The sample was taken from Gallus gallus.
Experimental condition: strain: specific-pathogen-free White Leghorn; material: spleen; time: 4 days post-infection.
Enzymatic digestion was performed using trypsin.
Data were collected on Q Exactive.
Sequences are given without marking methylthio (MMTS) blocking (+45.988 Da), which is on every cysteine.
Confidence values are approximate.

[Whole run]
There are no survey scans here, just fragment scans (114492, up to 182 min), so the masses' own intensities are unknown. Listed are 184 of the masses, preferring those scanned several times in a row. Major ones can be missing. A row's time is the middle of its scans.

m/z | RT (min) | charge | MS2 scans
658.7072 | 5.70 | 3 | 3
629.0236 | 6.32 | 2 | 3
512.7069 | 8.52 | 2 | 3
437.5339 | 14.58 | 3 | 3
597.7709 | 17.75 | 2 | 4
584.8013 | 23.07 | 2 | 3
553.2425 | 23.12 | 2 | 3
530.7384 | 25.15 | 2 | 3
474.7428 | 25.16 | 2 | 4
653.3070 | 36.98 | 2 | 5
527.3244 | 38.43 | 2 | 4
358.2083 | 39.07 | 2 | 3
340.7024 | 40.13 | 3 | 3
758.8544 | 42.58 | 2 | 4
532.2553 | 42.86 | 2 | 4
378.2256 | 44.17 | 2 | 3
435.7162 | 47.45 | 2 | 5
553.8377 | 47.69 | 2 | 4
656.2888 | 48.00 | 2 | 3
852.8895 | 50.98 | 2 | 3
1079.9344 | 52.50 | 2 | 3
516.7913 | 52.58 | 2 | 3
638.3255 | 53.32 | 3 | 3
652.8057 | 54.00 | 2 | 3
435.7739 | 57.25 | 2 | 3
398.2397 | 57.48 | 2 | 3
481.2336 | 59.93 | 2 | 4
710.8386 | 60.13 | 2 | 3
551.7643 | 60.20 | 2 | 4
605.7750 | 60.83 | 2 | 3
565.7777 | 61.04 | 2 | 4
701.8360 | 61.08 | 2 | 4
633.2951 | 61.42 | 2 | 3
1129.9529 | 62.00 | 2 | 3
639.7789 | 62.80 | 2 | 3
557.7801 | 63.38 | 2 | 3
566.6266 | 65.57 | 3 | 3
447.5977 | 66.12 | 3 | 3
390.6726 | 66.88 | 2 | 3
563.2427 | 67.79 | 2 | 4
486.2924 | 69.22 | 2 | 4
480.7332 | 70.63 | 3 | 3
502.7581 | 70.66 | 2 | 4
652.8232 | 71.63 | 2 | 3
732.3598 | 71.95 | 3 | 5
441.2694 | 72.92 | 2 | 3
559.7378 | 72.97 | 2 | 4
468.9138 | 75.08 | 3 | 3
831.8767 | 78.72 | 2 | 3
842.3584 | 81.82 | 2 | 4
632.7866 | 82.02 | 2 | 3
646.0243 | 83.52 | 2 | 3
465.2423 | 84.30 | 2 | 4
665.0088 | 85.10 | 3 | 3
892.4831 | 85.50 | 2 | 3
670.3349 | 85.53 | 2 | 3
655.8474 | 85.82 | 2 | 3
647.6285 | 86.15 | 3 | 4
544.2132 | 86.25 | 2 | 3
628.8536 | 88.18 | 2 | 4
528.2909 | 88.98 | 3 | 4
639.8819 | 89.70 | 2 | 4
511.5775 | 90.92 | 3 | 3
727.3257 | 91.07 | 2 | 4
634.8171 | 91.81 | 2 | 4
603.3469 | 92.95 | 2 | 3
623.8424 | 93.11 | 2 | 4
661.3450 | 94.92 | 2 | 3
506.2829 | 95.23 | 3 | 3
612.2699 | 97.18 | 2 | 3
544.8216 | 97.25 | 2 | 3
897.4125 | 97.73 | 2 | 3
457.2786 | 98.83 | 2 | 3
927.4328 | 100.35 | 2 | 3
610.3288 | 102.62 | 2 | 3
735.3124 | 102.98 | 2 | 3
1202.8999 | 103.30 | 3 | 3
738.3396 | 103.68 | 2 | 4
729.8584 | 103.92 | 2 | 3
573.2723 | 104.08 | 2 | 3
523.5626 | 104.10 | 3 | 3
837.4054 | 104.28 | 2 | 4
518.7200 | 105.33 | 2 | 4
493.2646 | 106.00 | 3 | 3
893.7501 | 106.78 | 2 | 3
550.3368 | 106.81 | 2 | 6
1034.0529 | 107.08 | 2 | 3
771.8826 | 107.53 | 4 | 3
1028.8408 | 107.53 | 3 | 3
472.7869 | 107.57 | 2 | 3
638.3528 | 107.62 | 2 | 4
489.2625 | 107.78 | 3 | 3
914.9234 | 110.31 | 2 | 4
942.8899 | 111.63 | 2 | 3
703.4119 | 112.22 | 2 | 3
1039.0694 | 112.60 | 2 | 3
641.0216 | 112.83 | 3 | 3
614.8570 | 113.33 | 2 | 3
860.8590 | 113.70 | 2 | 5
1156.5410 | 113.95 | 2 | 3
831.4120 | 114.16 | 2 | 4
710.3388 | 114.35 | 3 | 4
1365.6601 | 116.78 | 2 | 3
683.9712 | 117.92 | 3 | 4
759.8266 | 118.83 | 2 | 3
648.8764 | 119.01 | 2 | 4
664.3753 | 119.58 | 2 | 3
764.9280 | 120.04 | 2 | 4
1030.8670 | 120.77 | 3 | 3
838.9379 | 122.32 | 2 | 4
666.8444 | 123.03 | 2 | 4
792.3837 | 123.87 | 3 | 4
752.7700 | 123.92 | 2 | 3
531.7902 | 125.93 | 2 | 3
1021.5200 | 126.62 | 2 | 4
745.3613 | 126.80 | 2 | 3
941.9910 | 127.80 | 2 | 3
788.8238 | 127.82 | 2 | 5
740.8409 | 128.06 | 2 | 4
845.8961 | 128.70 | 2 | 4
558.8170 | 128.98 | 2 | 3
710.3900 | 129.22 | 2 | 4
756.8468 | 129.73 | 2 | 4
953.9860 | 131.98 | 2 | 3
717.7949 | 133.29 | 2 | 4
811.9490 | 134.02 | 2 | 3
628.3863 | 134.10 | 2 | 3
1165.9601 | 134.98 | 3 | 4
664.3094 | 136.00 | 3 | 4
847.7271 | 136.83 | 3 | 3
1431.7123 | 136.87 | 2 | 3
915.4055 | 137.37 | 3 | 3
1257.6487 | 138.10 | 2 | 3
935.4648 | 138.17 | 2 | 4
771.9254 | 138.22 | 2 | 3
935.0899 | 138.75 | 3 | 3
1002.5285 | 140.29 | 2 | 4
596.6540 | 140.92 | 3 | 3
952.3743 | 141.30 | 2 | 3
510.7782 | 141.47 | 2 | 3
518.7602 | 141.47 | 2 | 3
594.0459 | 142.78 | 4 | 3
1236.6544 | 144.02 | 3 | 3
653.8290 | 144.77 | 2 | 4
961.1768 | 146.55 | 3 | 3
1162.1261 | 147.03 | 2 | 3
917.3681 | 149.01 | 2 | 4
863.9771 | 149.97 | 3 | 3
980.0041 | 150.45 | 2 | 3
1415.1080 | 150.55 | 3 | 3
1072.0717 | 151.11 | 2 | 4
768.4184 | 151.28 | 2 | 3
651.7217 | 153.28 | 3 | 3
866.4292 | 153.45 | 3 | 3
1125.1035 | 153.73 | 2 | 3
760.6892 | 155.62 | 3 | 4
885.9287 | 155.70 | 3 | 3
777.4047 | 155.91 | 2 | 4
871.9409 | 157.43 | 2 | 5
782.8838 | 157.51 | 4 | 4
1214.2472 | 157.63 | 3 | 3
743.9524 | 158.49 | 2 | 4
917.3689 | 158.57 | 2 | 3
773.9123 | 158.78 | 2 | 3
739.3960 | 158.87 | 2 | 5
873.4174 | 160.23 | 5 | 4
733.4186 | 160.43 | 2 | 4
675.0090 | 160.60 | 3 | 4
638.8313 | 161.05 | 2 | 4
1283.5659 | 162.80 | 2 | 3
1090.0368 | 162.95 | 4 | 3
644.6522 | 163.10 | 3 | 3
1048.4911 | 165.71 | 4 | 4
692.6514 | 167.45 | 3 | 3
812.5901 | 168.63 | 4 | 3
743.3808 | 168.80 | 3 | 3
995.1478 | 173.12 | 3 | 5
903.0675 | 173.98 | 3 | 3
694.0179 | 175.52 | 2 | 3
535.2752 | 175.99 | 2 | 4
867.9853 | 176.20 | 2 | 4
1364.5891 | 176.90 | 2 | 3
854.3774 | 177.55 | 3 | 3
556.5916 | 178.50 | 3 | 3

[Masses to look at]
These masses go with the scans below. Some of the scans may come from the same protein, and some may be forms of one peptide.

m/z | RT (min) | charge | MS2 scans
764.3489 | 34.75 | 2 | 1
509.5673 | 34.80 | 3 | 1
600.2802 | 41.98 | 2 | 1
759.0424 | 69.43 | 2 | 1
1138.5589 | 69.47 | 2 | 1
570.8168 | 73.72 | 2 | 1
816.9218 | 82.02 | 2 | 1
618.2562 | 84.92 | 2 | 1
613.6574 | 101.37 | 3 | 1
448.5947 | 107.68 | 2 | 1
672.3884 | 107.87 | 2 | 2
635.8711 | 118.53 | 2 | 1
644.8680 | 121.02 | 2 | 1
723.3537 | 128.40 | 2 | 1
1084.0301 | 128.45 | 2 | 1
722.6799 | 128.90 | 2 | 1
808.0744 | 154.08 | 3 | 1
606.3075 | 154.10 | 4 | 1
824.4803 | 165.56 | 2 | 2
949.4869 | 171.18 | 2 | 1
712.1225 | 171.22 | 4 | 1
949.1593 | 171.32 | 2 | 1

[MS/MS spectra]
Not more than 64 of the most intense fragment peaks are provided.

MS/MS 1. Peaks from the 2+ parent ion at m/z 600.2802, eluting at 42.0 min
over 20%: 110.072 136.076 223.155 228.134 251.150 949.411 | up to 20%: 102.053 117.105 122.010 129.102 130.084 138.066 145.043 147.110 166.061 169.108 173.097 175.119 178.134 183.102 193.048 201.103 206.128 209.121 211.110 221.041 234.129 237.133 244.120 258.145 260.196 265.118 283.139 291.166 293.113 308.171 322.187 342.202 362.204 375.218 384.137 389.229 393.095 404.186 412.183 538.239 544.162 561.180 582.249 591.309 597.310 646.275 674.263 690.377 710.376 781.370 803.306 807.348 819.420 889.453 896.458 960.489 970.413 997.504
What each peak is: 110.072 = Imm-H; 129.102 = y1-H2O; 147.110 = y1; 223.155 = a2; 251.150 = b2; 258.145 = y2-H2O; 283.139 = int PAN; 412.183 = int PANE; 538.239 = y4; 561.180 = int PANEC; 674.263 = int PANECI; 949.411 = y8
Interpretation: HIPANECIEK (90%)
Protein: Arginine--tRNA ligase, cytoplasmic (RARS1, Q5ZM11)

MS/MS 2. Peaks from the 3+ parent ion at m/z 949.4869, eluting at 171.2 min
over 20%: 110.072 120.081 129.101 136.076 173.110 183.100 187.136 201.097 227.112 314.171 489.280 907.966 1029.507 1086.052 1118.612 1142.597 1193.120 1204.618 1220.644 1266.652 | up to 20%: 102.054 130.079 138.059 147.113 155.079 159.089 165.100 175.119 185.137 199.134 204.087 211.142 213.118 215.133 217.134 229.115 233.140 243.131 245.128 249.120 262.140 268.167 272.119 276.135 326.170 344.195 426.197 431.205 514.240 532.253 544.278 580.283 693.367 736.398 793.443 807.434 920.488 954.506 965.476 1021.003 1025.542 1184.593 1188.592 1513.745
What each peak is: 102.054 = a1; 110.072 = Imm-H; 120.081 = Imm-F; 175.119 = y1; 314.171 = b3; 544.278 = b5-H2O; 580.283 = y5; 693.367 = y6; 907.966 = y15++; 920.488 = y8; 965.476 = y16++; 1021.003 = y17-NH3++; 1029.507 = y17++; 1086.052 = y18++; 1142.597 = y19++; 1184.593 = y20-NH3++; 1193.120 = y20++; 1204.618 = y10; 1266.652 = y21++
Interpretation: EALFTILQDLRPEDHFNIIGFSNR selected as M+1 (90%)
Protein: Inter-alpha-trypsin inhibitor heavy chain 5 (ITIH5, A0A8V0XQ82)

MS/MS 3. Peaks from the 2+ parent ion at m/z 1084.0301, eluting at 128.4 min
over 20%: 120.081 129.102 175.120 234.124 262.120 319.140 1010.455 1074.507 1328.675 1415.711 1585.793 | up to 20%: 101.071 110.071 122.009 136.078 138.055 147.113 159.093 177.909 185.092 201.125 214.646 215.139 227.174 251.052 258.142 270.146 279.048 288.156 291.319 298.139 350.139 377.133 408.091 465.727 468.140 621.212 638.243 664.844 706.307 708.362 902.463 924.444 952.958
What each peak is: 120.081 = Imm-F; 129.102 = y1-H2O; 147.113 = y1; 185.092 = int SP; 201.125 = y2-NH3; 234.124 = a2; 258.142 = int GIS; 262.120 = b2; 319.140 = b3; 377.133 = int GCLG; 468.140 = b4; 621.212 = b6-NH3; 638.243 = b6; 664.844 = y12++; 708.362 = y13++; 902.463 = y8; 924.444 = y17++; 952.958 = y18++; 1010.455 = b19++; 1074.507 = parent-H2O++; 1328.675 = y12; 1415.711 = y13; 1585.793 = y15
Interpretation: NFGCLGISPSLEGLRDENAK selected as M+1 (90%)
Protein: Arginine--tRNA ligase, cytoplasmic (RARS1, Q5ZM11)

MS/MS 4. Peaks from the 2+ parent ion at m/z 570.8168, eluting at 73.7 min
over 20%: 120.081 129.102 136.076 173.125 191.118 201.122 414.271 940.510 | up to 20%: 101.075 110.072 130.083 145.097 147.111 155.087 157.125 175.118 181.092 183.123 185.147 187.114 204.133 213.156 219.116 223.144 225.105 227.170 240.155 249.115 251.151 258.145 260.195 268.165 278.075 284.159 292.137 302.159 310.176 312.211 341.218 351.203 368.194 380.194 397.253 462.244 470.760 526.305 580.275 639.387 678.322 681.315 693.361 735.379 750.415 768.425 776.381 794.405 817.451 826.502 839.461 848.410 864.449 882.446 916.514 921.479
What each peak is: 110.072 = Imm-H; 129.102 = y1-H2O; 147.111 = y1; 201.122 = b2; 260.195 = y2; 284.159 = b3-H2O; 380.194 = int IEH; 397.253 = y3; 462.244 = y8-NH3++; 470.760 = y8++; 526.305 = y4; 639.387 = y5; 750.415 = y6-H2O; 768.425 = y6; 839.461 = y7; 940.510 = y8
Interpretation: SLTAEIEHLK (99%)
Protein: Arginine--tRNA ligase, cytoplasmic (RARS1, Q5ZM11)

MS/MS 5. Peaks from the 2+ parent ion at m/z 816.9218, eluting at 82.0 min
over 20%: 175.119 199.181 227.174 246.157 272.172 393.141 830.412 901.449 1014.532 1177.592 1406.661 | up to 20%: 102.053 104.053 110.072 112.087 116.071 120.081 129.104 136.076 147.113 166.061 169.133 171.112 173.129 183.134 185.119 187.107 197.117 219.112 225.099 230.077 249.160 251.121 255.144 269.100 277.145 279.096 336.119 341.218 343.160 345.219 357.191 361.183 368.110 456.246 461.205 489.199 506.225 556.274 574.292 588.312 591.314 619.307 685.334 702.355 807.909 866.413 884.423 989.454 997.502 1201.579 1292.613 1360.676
What each peak is: 112.087 = Imm-R-NH3; 136.076 = Imm-Y; 175.119 = y1; 199.181 = a2; 227.174 = b2; 230.077 = int ND; 246.157 = y2; 279.096 = int DY; 341.218 = b3; 343.160 = int LND; 361.183 = y3; 393.141 = int NDY; 456.246 = b4; 506.225 = int LNDY; 588.312 = y5; 591.314 = a5; 619.307 = b5; 685.334 = y6-NH3; 702.355 = y6; 807.909 = parent-H2O++; 830.412 = y7; 884.423 = y8-NH3; 901.449 = y8; 997.502 = y9-NH3; 1014.532 = y9; 1177.592 = y10; 1292.613 = y11; 1406.661 = y12
Interpretation: LLNDYIAQNNIDAR (99%)
Protein: Inter-alpha-trypsin inhibitor heavy chain 5 (ITIH5, A0A8V0XQ82)

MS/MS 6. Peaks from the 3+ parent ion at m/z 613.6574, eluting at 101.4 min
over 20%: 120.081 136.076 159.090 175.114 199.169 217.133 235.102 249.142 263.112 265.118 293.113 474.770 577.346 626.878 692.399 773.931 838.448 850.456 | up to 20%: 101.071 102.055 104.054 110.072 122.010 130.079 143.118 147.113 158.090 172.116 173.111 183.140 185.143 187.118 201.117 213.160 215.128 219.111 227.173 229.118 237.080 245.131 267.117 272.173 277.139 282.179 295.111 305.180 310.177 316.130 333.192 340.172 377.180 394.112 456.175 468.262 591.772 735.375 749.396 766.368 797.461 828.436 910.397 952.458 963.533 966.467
What each peak is: 101.071 = Imm-Q; 102.055 = Imm-E; 104.054 = Imm-M; 136.076 = Imm-Y; 158.090 = y1-NH3; 265.118 = a2; 293.113 = b2; 456.175 = b3; 577.346 = y10++; 626.878 = y11++; 692.399 = y12++; 773.931 = y13++; 797.461 = y7; 838.448 = y14++
Interpretation: YEYMVSIRPQQLVGR (90%)
Protein: Inter-alpha-trypsin inhibitor heavy chain 5 (ITIH5, A0A8V0XQ82)

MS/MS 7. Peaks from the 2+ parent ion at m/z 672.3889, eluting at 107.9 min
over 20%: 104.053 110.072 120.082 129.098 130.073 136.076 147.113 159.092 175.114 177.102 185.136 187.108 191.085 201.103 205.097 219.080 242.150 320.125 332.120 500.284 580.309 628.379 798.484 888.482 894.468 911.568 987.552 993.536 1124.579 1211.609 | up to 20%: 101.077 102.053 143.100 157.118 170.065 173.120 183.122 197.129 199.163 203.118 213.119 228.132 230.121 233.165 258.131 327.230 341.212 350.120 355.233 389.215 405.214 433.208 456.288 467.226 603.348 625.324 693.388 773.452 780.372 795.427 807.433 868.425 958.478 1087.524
What each peak is: 120.082 = Imm-F; 177.102 = a2; 205.097 = b2; 320.125 = b3; 405.214 = a4; 433.208 = b4; 456.288 = y8++; 500.284 = y4; 628.379 = y5; 798.484 = y7; 911.568 = y8
Interpretation: GFDILGIKPVER (99%)
Protein: Arginine--tRNA ligase, cytoplasmic (RARS1, Q5ZM11)

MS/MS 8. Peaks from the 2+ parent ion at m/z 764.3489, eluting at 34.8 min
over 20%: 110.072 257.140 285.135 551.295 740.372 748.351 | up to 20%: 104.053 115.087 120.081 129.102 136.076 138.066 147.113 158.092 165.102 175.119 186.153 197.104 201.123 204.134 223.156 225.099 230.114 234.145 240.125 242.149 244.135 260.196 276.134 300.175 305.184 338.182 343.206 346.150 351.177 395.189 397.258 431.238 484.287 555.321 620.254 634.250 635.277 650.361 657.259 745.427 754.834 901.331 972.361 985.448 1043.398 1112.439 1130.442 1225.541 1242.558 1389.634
What each peak is: 110.072 = Imm-H; 120.081 = Imm-F; 129.102 = y1-H2O; 147.113 = y1; 197.104 = int SH-CO; 225.099 = int SH; 230.114 = int AAS; 257.140 = a2; 260.196 = y2; 276.134 = int FQ; 285.135 = b2; 338.182 = int SHL; 395.189 = b3-H2O; 397.258 = y3; 484.287 = y4; 555.321 = y5; 634.250 = b11++; 657.259 = b5; 754.834 = parent-H2O++; 901.331 = b7; 972.361 = b8; 985.448 = y9; 1043.398 = b9; 1112.439 = b10-H2O; 1130.442 = b10; 1225.541 = y11-NH3; 1242.558 = y11; 1389.634 = y12
Interpretation: HFQEDEDAASHLK selected as M+1 (99%)
Protein: Inter-alpha-trypsin inhibitor heavy chain 5 (ITIH5, A0A8V0XQ82)

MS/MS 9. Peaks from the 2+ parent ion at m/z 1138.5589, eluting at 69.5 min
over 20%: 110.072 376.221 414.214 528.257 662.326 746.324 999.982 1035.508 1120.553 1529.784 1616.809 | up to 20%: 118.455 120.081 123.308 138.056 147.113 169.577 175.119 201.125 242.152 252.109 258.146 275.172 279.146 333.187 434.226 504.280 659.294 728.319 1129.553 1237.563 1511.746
What each peak is: 110.072 = Imm-H; 147.113 = y1; 201.125 = y2-NH3; 242.152 = int LQ; 252.109 = int HN; 258.146 = y3-NH3; 275.172 = y3; 376.221 = y4; 414.214 = b3; 504.280 = y5; 528.257 = b4; 659.294 = b5; 728.319 = b6-H2O; 746.324 = b6; 999.982 = y20++; 1129.553 = parent-NH3++; 1529.784 = y16; 1616.809 = y17
Interpretation: YIHNMSPTGGTNINSALQTGAK selected as M+1 (90%)
Protein: Inter-alpha-trypsin inhibitor heavy chain 5 (ITIH5, A0A8V0XQ82)

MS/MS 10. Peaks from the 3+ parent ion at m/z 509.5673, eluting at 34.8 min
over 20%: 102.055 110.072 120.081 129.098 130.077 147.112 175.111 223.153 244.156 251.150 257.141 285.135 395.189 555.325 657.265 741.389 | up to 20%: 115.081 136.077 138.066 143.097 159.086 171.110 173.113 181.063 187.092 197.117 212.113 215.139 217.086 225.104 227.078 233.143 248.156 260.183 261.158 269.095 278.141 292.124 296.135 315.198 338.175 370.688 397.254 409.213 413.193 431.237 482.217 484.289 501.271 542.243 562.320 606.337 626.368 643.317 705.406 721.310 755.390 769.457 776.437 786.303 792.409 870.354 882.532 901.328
What each peak is: 102.055 = Imm-E; 110.072 = Imm-H; 120.081 = Imm-F; 147.112 = y1; 251.150 = int HL; 257.141 = a2; 285.135 = b2; 296.135 = int ASH; 395.189 = b3-H2O; 397.254 = y3; 413.193 = b3; 484.289 = y4; 542.243 = b4; 555.325 = y5; 626.368 = y6; 657.265 = b5; 741.389 = y7; 786.303 = b6; 901.328 = b7
Interpretation: HFQEDEDAASHLK (99%)
Protein: Inter-alpha-trypsin inhibitor heavy chain 5 (ITIH5, A0A8V0XQ82)

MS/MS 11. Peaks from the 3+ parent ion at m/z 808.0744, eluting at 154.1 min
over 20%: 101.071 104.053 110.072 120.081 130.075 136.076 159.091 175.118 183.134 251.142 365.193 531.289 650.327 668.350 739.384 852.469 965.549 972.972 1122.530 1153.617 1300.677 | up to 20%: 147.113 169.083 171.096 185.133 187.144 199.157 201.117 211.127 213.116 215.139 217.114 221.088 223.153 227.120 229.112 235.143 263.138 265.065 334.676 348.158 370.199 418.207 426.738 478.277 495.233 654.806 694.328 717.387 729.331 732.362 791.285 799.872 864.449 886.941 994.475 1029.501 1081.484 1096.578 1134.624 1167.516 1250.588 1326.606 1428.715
What each peak is: 101.071 = Imm-Q; 104.053 = Imm-M; 110.072 = Imm-H; 120.081 = Imm-F; 159.091 = Imm-W; 175.118 = y1; 334.676 = y5++; 365.193 = b3; 370.199 = y6++; 418.207 = y3; 426.738 = y7++; 478.277 = b4; 531.289 = y4; 650.327 = b6; 654.806 = b12-H2O++; 668.350 = y5; 729.331 = b13++; 732.362 = y19+++; 739.384 = y6; 852.469 = y7; 886.941 = y15++; 965.549 = y8; 972.972 = y17++; 994.475 = b9; 1029.501 = y18++; 1096.578 = y9; 1122.530 = b10; 1153.617 = y10; 1300.677 = y11; 1326.606 = b12; 1428.715 = y12
Interpretation: LNHLGDWGTQFGMLIAHLQDR (99%)
Protein: Arginine--tRNA ligase, cytoplasmic (RARS1, Q5ZM11)

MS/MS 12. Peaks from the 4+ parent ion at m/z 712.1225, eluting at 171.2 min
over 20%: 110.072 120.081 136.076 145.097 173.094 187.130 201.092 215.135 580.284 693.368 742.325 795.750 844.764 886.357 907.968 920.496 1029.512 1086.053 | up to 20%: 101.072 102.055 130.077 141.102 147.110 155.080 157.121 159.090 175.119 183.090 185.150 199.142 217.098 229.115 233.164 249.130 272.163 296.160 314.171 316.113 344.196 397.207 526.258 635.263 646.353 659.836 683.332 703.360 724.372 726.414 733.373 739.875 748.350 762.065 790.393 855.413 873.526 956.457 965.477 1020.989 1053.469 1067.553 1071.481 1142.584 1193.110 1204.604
What each peak is: 101.072 = Imm-Q; 102.055 = a1; 110.072 = Imm-H; 120.081 = Imm-F; 173.094 = a2; 175.119 = y1; 296.160 = b3-H2O; 314.171 = b3; 580.284 = y5; 693.368 = y6; 724.372 = y18+++; 762.065 = y19+++; 795.750 = y20+++; 844.764 = y21+++; 907.968 = y15++; 920.496 = y8; 965.477 = y16++; 1020.989 = y17-NH3++; 1029.512 = y17++; 1067.553 = y9; 1086.053 = y18++; 1193.110 = y20++
Interpretation: EALFTILQDLRPEDHFNIIGFSNR (99%)
Protein: Inter-alpha-trypsin inhibitor heavy chain 5 (ITIH5, A0A8V0XQ82)
Probable co-eluting peptide: TAFDEAIAELDTLSEESYK/3 at m/z 711.34, with 397.207 = y3; 635.263 = b6; 742.325 = y6; 748.350 = b7; 855.413 = y7; 956.457 = y8; 1071.481 = y9

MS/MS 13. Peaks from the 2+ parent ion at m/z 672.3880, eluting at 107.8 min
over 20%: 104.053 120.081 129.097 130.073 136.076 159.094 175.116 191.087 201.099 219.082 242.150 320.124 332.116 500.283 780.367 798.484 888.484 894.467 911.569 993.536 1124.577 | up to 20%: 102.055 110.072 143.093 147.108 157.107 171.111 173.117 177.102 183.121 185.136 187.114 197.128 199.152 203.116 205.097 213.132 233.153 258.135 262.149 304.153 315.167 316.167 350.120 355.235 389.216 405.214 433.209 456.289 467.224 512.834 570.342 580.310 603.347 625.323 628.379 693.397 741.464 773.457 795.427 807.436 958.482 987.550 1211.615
The same precursor as scan 7 and at about the same time. Recurring here: scan 7's b2, b3, b4, y4, y5, y7, y8 and y8++.
What each peak is: 102.055 = Imm-E; 120.081 = Imm-F; 177.102 = a2; 205.097 = b2; 320.124 = b3; 405.214 = a4; 433.209 = b4; 456.289 = y8++; 500.283 = y4; 512.834 = y9++; 570.342 = y10++; 628.379 = y5; 741.464 = y6; 798.484 = y7; 911.569 = y8
Interpretation: GFDILGIKPVER (99%)
Protein: Arginine--tRNA ligase, cytoplasmic (RARS1, Q5ZM11)

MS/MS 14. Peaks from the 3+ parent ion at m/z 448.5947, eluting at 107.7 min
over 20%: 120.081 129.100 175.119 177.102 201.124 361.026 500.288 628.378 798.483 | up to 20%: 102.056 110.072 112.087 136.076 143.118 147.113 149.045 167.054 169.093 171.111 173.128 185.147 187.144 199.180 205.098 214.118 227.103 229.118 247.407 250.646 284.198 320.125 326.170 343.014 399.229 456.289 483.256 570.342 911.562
Same neutral mass as scan 13, in a different charge state and at about the same time. Shared peaks include that scan's b2, b3, y4, y5, y7, y8, y8++ and y10++.
What each peak is: 102.056 = Imm-E; 112.087 = Imm-R-NH3; 120.081 = Imm-F; 143.118 = int LG-CO; 171.111 = int LG; 175.119 = y1; 177.102 = a2; 201.124 = int DI-CO; 205.098 = b2; 229.118 = int DI; 250.646 = y4++; 284.198 = int ILG; 320.125 = b3; 326.170 = int PVE; 456.289 = y8++; 483.256 = y4-NH3; 500.288 = y4; 570.342 = y10++; 628.378 = y5; 798.483 = y7; 911.562 = y8
Interpretation: GFDILGIKPVER (99%)
Protein: Arginine--tRNA ligase, cytoplasmic (RARS1, Q5ZM11)

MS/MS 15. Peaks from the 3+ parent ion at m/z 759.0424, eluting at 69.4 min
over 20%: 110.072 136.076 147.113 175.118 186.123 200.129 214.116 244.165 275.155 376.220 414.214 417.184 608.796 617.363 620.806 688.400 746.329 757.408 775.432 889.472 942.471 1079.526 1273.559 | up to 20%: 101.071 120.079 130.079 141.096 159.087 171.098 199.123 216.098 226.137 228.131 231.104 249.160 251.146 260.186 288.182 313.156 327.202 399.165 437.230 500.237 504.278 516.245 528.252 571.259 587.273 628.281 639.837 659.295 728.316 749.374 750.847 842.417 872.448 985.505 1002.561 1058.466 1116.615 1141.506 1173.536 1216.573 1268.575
What each peak is: 101.071 = Imm-Q; 110.072 = Imm-H; 136.076 = Imm-Y; 147.113 = y1; 216.098 = int TN; 249.160 = a2; 376.220 = y4; 414.214 = b3; 417.184 = int MSPT; 504.278 = y5; 528.252 = b4; 571.259 = b11-H2O++; 617.363 = y6; 628.281 = b12-H2O++; 659.295 = b5; 688.400 = y7; 728.316 = b6-H2O; 746.329 = b6; 750.847 = b14++; 775.432 = y8; 872.448 = y9-NH3; 889.472 = y9; 1002.561 = y10; 1058.466 = b10; 1116.615 = y11; 1141.506 = b11-H2O; 1273.559 = b12
Interpretation: YIHNMSPTGGTNINSALQTGAK (99%)
Protein: Inter-alpha-trypsin inhibitor heavy chain 5 (ITIH5, A0A8V0XQ82)

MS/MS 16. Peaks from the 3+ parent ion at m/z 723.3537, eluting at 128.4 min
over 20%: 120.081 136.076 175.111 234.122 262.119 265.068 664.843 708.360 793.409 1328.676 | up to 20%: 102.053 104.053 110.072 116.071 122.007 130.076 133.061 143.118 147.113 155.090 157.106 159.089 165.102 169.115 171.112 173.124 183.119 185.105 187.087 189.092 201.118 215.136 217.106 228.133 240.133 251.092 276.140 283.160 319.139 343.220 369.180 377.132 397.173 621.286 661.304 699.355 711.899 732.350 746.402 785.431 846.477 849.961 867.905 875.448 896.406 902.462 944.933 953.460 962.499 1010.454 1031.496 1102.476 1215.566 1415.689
What each peak is: 120.081 = Imm-F; 143.118 = int LG-CO; 147.113 = y1; 171.112 = int LG; 234.122 = a2; 262.119 = b2; 319.139 = b3; 377.132 = int GCLG; 664.843 = y12++; 699.355 = y13-H2O++; 708.360 = y13++; 732.350 = y6; 793.409 = y15++; 849.961 = y16++; 902.462 = y8; 1010.454 = b19++; 1031.496 = y9; 1328.676 = y12; 1415.689 = y13
Interpretation: NFGCLGISPSLEGLRDENAK selected as M+2 (99%)
Protein: Arginine--tRNA ligase, cytoplasmic (RARS1, Q5ZM11)

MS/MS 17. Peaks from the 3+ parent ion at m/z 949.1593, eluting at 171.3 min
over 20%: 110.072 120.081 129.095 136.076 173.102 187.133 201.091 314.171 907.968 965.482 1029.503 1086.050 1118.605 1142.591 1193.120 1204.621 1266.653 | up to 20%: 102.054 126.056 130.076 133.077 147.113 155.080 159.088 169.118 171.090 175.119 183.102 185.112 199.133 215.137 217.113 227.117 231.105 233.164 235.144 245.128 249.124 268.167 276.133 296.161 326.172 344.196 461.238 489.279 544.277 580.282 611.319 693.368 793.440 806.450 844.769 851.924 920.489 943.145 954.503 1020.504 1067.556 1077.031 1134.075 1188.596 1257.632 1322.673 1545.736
The same neutral mass as scan 12, in a different charge state and at about the same time. Shared peaks include that scan's y8, y9, y15++, y16++, y17++, y18++, y20++ and y21+++.
What each peak is: 102.054 = a1; 110.072 = Imm-H; 120.081 = Imm-F; 175.119 = y1; 201.091 = b2; 215.137 = int TI; 249.124 = int FT; 296.161 = b3-H2O; 314.171 = b3; 461.238 = b4; 544.277 = b5-H2O; 580.282 = y5; 693.368 = y6; 806.450 = y7; 844.769 = y21+++; 907.968 = y15++; 920.489 = y8; 943.145 = parent-H2O+++; 965.482 = y16++; 1020.504 = b17++; 1029.503 = y17++; 1067.556 = y9; 1077.031 = y18-H2O++; 1086.050 = y18++; 1134.075 = y19-NH3++; 1142.591 = y19++; 1193.120 = y20++; 1204.621 = y10; 1257.632 = y21-H2O++; 1266.653 = y21++; 1545.736 = y13
Interpretation: EALFTILQDLRPEDHFNIIGFSNR (99%)
Protein: Inter-alpha-trypsin inhibitor heavy chain 5 (ITIH5, A0A8V0XQ82)

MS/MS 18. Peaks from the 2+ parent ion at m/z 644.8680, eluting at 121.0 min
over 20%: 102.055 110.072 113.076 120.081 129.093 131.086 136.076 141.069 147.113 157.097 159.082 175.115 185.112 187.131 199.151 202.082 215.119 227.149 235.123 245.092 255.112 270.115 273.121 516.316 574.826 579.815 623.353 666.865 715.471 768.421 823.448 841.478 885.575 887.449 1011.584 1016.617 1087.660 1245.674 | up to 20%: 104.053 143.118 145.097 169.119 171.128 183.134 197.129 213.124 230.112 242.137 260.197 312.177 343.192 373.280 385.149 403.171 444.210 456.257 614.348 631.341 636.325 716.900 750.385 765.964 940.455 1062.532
What each peak is: 104.053 = Imm-M; 147.113 = y1; 202.082 = b2; 255.112 = b3-H2O; 260.197 = y2; 273.121 = b3; 373.280 = y3; 715.471 = y6; 885.575 = y8; 1016.617 = y9; 1087.660 = y10
Interpretation: NSAMGITQILLK (99%)
Protein: Arginine--tRNA ligase, cytoplasmic (RARS1, Q5ZM11)

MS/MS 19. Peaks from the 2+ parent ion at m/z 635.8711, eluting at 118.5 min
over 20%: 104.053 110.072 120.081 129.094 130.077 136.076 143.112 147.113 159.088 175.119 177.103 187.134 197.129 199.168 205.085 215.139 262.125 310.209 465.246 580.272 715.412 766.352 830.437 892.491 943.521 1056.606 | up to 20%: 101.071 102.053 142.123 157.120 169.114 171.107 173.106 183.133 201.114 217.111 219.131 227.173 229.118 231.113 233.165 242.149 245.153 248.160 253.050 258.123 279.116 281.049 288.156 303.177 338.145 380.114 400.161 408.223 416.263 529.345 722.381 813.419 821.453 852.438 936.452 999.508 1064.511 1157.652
What each peak is: 101.071 = Imm-Q; 175.119 = y1; 197.129 = b2-H2O; 215.139 = b2; 303.177 = y2; 310.209 = b3-H2O; 416.263 = y3; 529.345 = y4; 715.412 = y6; 830.437 = y7; 943.521 = y8; 1056.606 = y9; 1157.652 = y10
Interpretation: LTLLDGELLQR (99%)
Protein: Protein phosphatase 1F (PPM1F, A0A8V0ZS02)

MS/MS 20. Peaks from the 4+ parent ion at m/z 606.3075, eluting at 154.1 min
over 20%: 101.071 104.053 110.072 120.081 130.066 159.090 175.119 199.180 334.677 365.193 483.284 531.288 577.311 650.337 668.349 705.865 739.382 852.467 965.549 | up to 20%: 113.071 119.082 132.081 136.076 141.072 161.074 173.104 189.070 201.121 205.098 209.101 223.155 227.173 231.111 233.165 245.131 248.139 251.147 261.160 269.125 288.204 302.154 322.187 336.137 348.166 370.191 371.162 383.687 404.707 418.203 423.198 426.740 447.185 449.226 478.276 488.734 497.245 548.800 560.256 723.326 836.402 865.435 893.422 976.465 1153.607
The same neutral mass as scan 11, in a different charge state and at about the same time. Recurring here: scan 11's y5, y5++, y6, y6++, y7, y7++, y8 and y10.
What each peak is: 101.071 = Imm-Q; 104.053 = Imm-M; 110.072 = Imm-H; 120.081 = Imm-F; 159.090 = Imm-W; 161.074 = int GM-CO; 175.119 = y1; 189.070 = int GM; 199.180 = int LI-CO; 205.098 = int FG; 209.101 = int AH; 227.173 = int LI; 245.131 = int ML; 302.154 = int GML; 322.187 = int IAH; 334.677 = y5++; 336.137 = int FGM; 348.166 = b3-NH3; 365.193 = b3; 370.191 = y6++; 418.203 = y3; 423.198 = int HLGD; 426.740 = y7++; 478.276 = b4; 483.284 = y8++; 488.734 = b9-H2O++; 531.288 = y4; 548.800 = y9++; 577.311 = y10++; 668.349 = y5; 705.865 = y12-H2O++; 739.382 = y6; 836.402 = b7; 852.467 = y7; 865.435 = a8; 893.422 = b8; 965.549 = y8; 976.465 = b9-H2O; 1153.607 = y10
Interpretation: LNHLGDWGTQFGMLIAHLQDR (99%)
Protein: Arginine--tRNA ligase, cytoplasmic (RARS1, Q5ZM11)

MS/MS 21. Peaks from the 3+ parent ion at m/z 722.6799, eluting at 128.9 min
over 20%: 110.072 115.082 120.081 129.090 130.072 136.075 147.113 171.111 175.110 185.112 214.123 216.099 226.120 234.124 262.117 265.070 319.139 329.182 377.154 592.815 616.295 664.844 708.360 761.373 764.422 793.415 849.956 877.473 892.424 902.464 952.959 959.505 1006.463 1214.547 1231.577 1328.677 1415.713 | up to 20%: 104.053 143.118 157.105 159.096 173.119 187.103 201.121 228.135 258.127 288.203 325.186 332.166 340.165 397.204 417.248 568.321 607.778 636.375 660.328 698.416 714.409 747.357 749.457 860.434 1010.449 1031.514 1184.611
What each peak is: 120.081 = Imm-F; 147.113 = y1; 201.121 = y2-NH3; 234.124 = a2; 262.117 = b2; 319.139 = b3; 664.844 = y12++; 708.360 = y13++; 793.415 = y15++; 849.956 = y16++; 902.464 = y8; 952.959 = y18++; 1010.449 = b19++; 1031.514 = y9; 1328.677 = y12; 1415.713 = y13
Interpretation: NFGCLGISPSLEGLRDENAK (90%)
Protein: Arginine--tRNA ligase, cytoplasmic (RARS1, Q5ZM11)
Probable co-eluting peptide: TNLIVNYLPQNMTQDELR/3 at m/z 721.37, with 216.099 = b2; 288.203 = y2; 329.182 = b3; 417.248 = y3; 660.328 = y5; 761.373 = y6; 892.424 = y7; 1006.463 = y8; 1231.577 = y10

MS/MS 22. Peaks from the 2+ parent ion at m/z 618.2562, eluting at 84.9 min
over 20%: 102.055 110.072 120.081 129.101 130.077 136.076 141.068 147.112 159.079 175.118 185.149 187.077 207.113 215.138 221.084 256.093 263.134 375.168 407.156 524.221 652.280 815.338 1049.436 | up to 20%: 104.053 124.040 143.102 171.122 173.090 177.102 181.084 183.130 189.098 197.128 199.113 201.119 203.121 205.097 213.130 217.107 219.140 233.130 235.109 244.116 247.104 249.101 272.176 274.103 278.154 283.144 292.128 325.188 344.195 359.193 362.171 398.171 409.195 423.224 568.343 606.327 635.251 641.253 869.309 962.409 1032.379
What each peak is: 102.055 = Imm-E; 104.053 = Imm-M; 120.081 = Imm-F; 129.101 = y1-H2O; 136.076 = Imm-Y; 147.112 = y1; 159.079 = a2; 207.113 = int SF-CO; 235.109 = int SF; 256.093 = b3-H2O; 274.103 = b3; 278.154 = y2; 292.128 = int YQ; 398.171 = int SFY; 407.156 = int YQD; 409.195 = y3; 524.221 = y4; 635.251 = y5-NH3; 652.280 = y5; 815.338 = y6; 962.409 = y7; 1049.436 = y8
Interpretation: GESFYQDMMK (99%)
Protein: Arginine--tRNA ligase, cytoplasmic (RARS1, Q5ZM11)

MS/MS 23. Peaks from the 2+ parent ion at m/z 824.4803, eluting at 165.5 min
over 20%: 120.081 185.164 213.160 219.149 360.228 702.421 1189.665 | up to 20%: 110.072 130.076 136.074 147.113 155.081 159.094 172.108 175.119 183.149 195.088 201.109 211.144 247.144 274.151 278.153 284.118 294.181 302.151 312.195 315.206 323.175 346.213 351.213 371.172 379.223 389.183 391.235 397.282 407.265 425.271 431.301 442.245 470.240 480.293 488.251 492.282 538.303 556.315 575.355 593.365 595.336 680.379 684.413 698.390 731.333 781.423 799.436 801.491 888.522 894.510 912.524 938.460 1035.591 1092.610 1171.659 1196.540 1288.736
What each peak is: 120.081 = Imm-F; 147.113 = y1; 155.081 = int PG; 183.149 = int PL-CO; 185.164 = a2; 211.144 = int PL; 213.160 = b2; 219.149 = int VF-CO; 247.144 = int VF; 278.153 = y2; 302.151 = int PGF; 346.213 = int VFV; 360.228 = b3; 389.183 = int PGFS; 391.235 = y3; 488.251 = int PGFSV; 492.282 = y4; 556.315 = int PLTIM; 595.336 = y11++; 684.413 = y6-H2O; 702.421 = y6; 801.491 = y7; 888.522 = y8; 1035.591 = y9; 1092.610 = y10; 1171.659 = y11-H2O; 1189.665 = y11; 1288.736 = y12
Interpretation: IVFVPGFSVPLTIMK (99%)
Protein: Arginine--tRNA ligase, cytoplasmic (RARS1, Q5ZM11)

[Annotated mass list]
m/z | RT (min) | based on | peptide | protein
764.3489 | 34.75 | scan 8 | HFQEDEDAASHLK selected as M+1 | ITIH5
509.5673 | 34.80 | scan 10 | HFQEDEDAASHLK | ITIH5
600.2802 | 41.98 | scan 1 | HIPANECIEK | RARS1
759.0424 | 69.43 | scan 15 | YIHNMSPTGGTNINSALQTGAK | ITIH5
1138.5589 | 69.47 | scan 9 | YIHNMSPTGGTNINSALQTGAK selected as M+1 | ITIH5
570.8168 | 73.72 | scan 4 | SLTAEIEHLK | RARS1
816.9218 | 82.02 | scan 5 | LLNDYIAQNNIDAR | ITIH5
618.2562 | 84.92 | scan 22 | GESFYQDMMK | RARS1
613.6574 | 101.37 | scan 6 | YEYMVSIRPQQLVGR | ITIH5
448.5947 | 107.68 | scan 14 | GFDILGIKPVER | RARS1
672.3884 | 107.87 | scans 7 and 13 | GFDILGIKPVER | RARS1
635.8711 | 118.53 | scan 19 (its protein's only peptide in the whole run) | LTLLDGELLQR | PPM1F (rests on one peptide)
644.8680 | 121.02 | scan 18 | NSAMGITQILLK | RARS1
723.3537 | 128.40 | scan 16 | NFGCLGISPSLEGLRDENAK selected as M+2 | RARS1
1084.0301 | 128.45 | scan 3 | NFGCLGISPSLEGLRDENAK selected as M+1 | RARS1
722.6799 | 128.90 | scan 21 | NFGCLGISPSLEGLRDENAK | RARS1
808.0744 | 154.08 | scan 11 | LNHLGDWGTQFGMLIAHLQDR | RARS1
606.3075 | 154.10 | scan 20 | LNHLGDWGTQFGMLIAHLQDR | RARS1
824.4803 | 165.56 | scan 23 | IVFVPGFSVPLTIMK | RARS1
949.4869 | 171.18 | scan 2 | EALFTILQDLRPEDHFNIIGFSNR selected as M+1 | ITIH5
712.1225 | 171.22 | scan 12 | EALFTILQDLRPEDHFNIIGFSNR | ITIH5
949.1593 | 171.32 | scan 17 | EALFTILQDLRPEDHFNIIGFSNR | ITIH5

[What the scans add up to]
- Scans 1, 3, 4, 7, 11, 13, 14, 16, 18, 20, 21, 22 and 23: 8 peptides of Arginine--tRNA ligase, cytoplasmic (RARS1, Q5ZM11). These scans cover residues 21-50, 116-127, 145-154, 236-256, 335-344, 364-378 and 649-660 of its 661 residues.
- Scans 2, 5, 6, 8, 9, 10, 12, 15 and 17: 5 peptides of Inter-alpha-trypsin inhibitor heavy chain 5 (ITIH5, A0A8V0XQ82). These scans cover residues 162-176, 309-332, 355-390 and 454-466 of its 932 residues.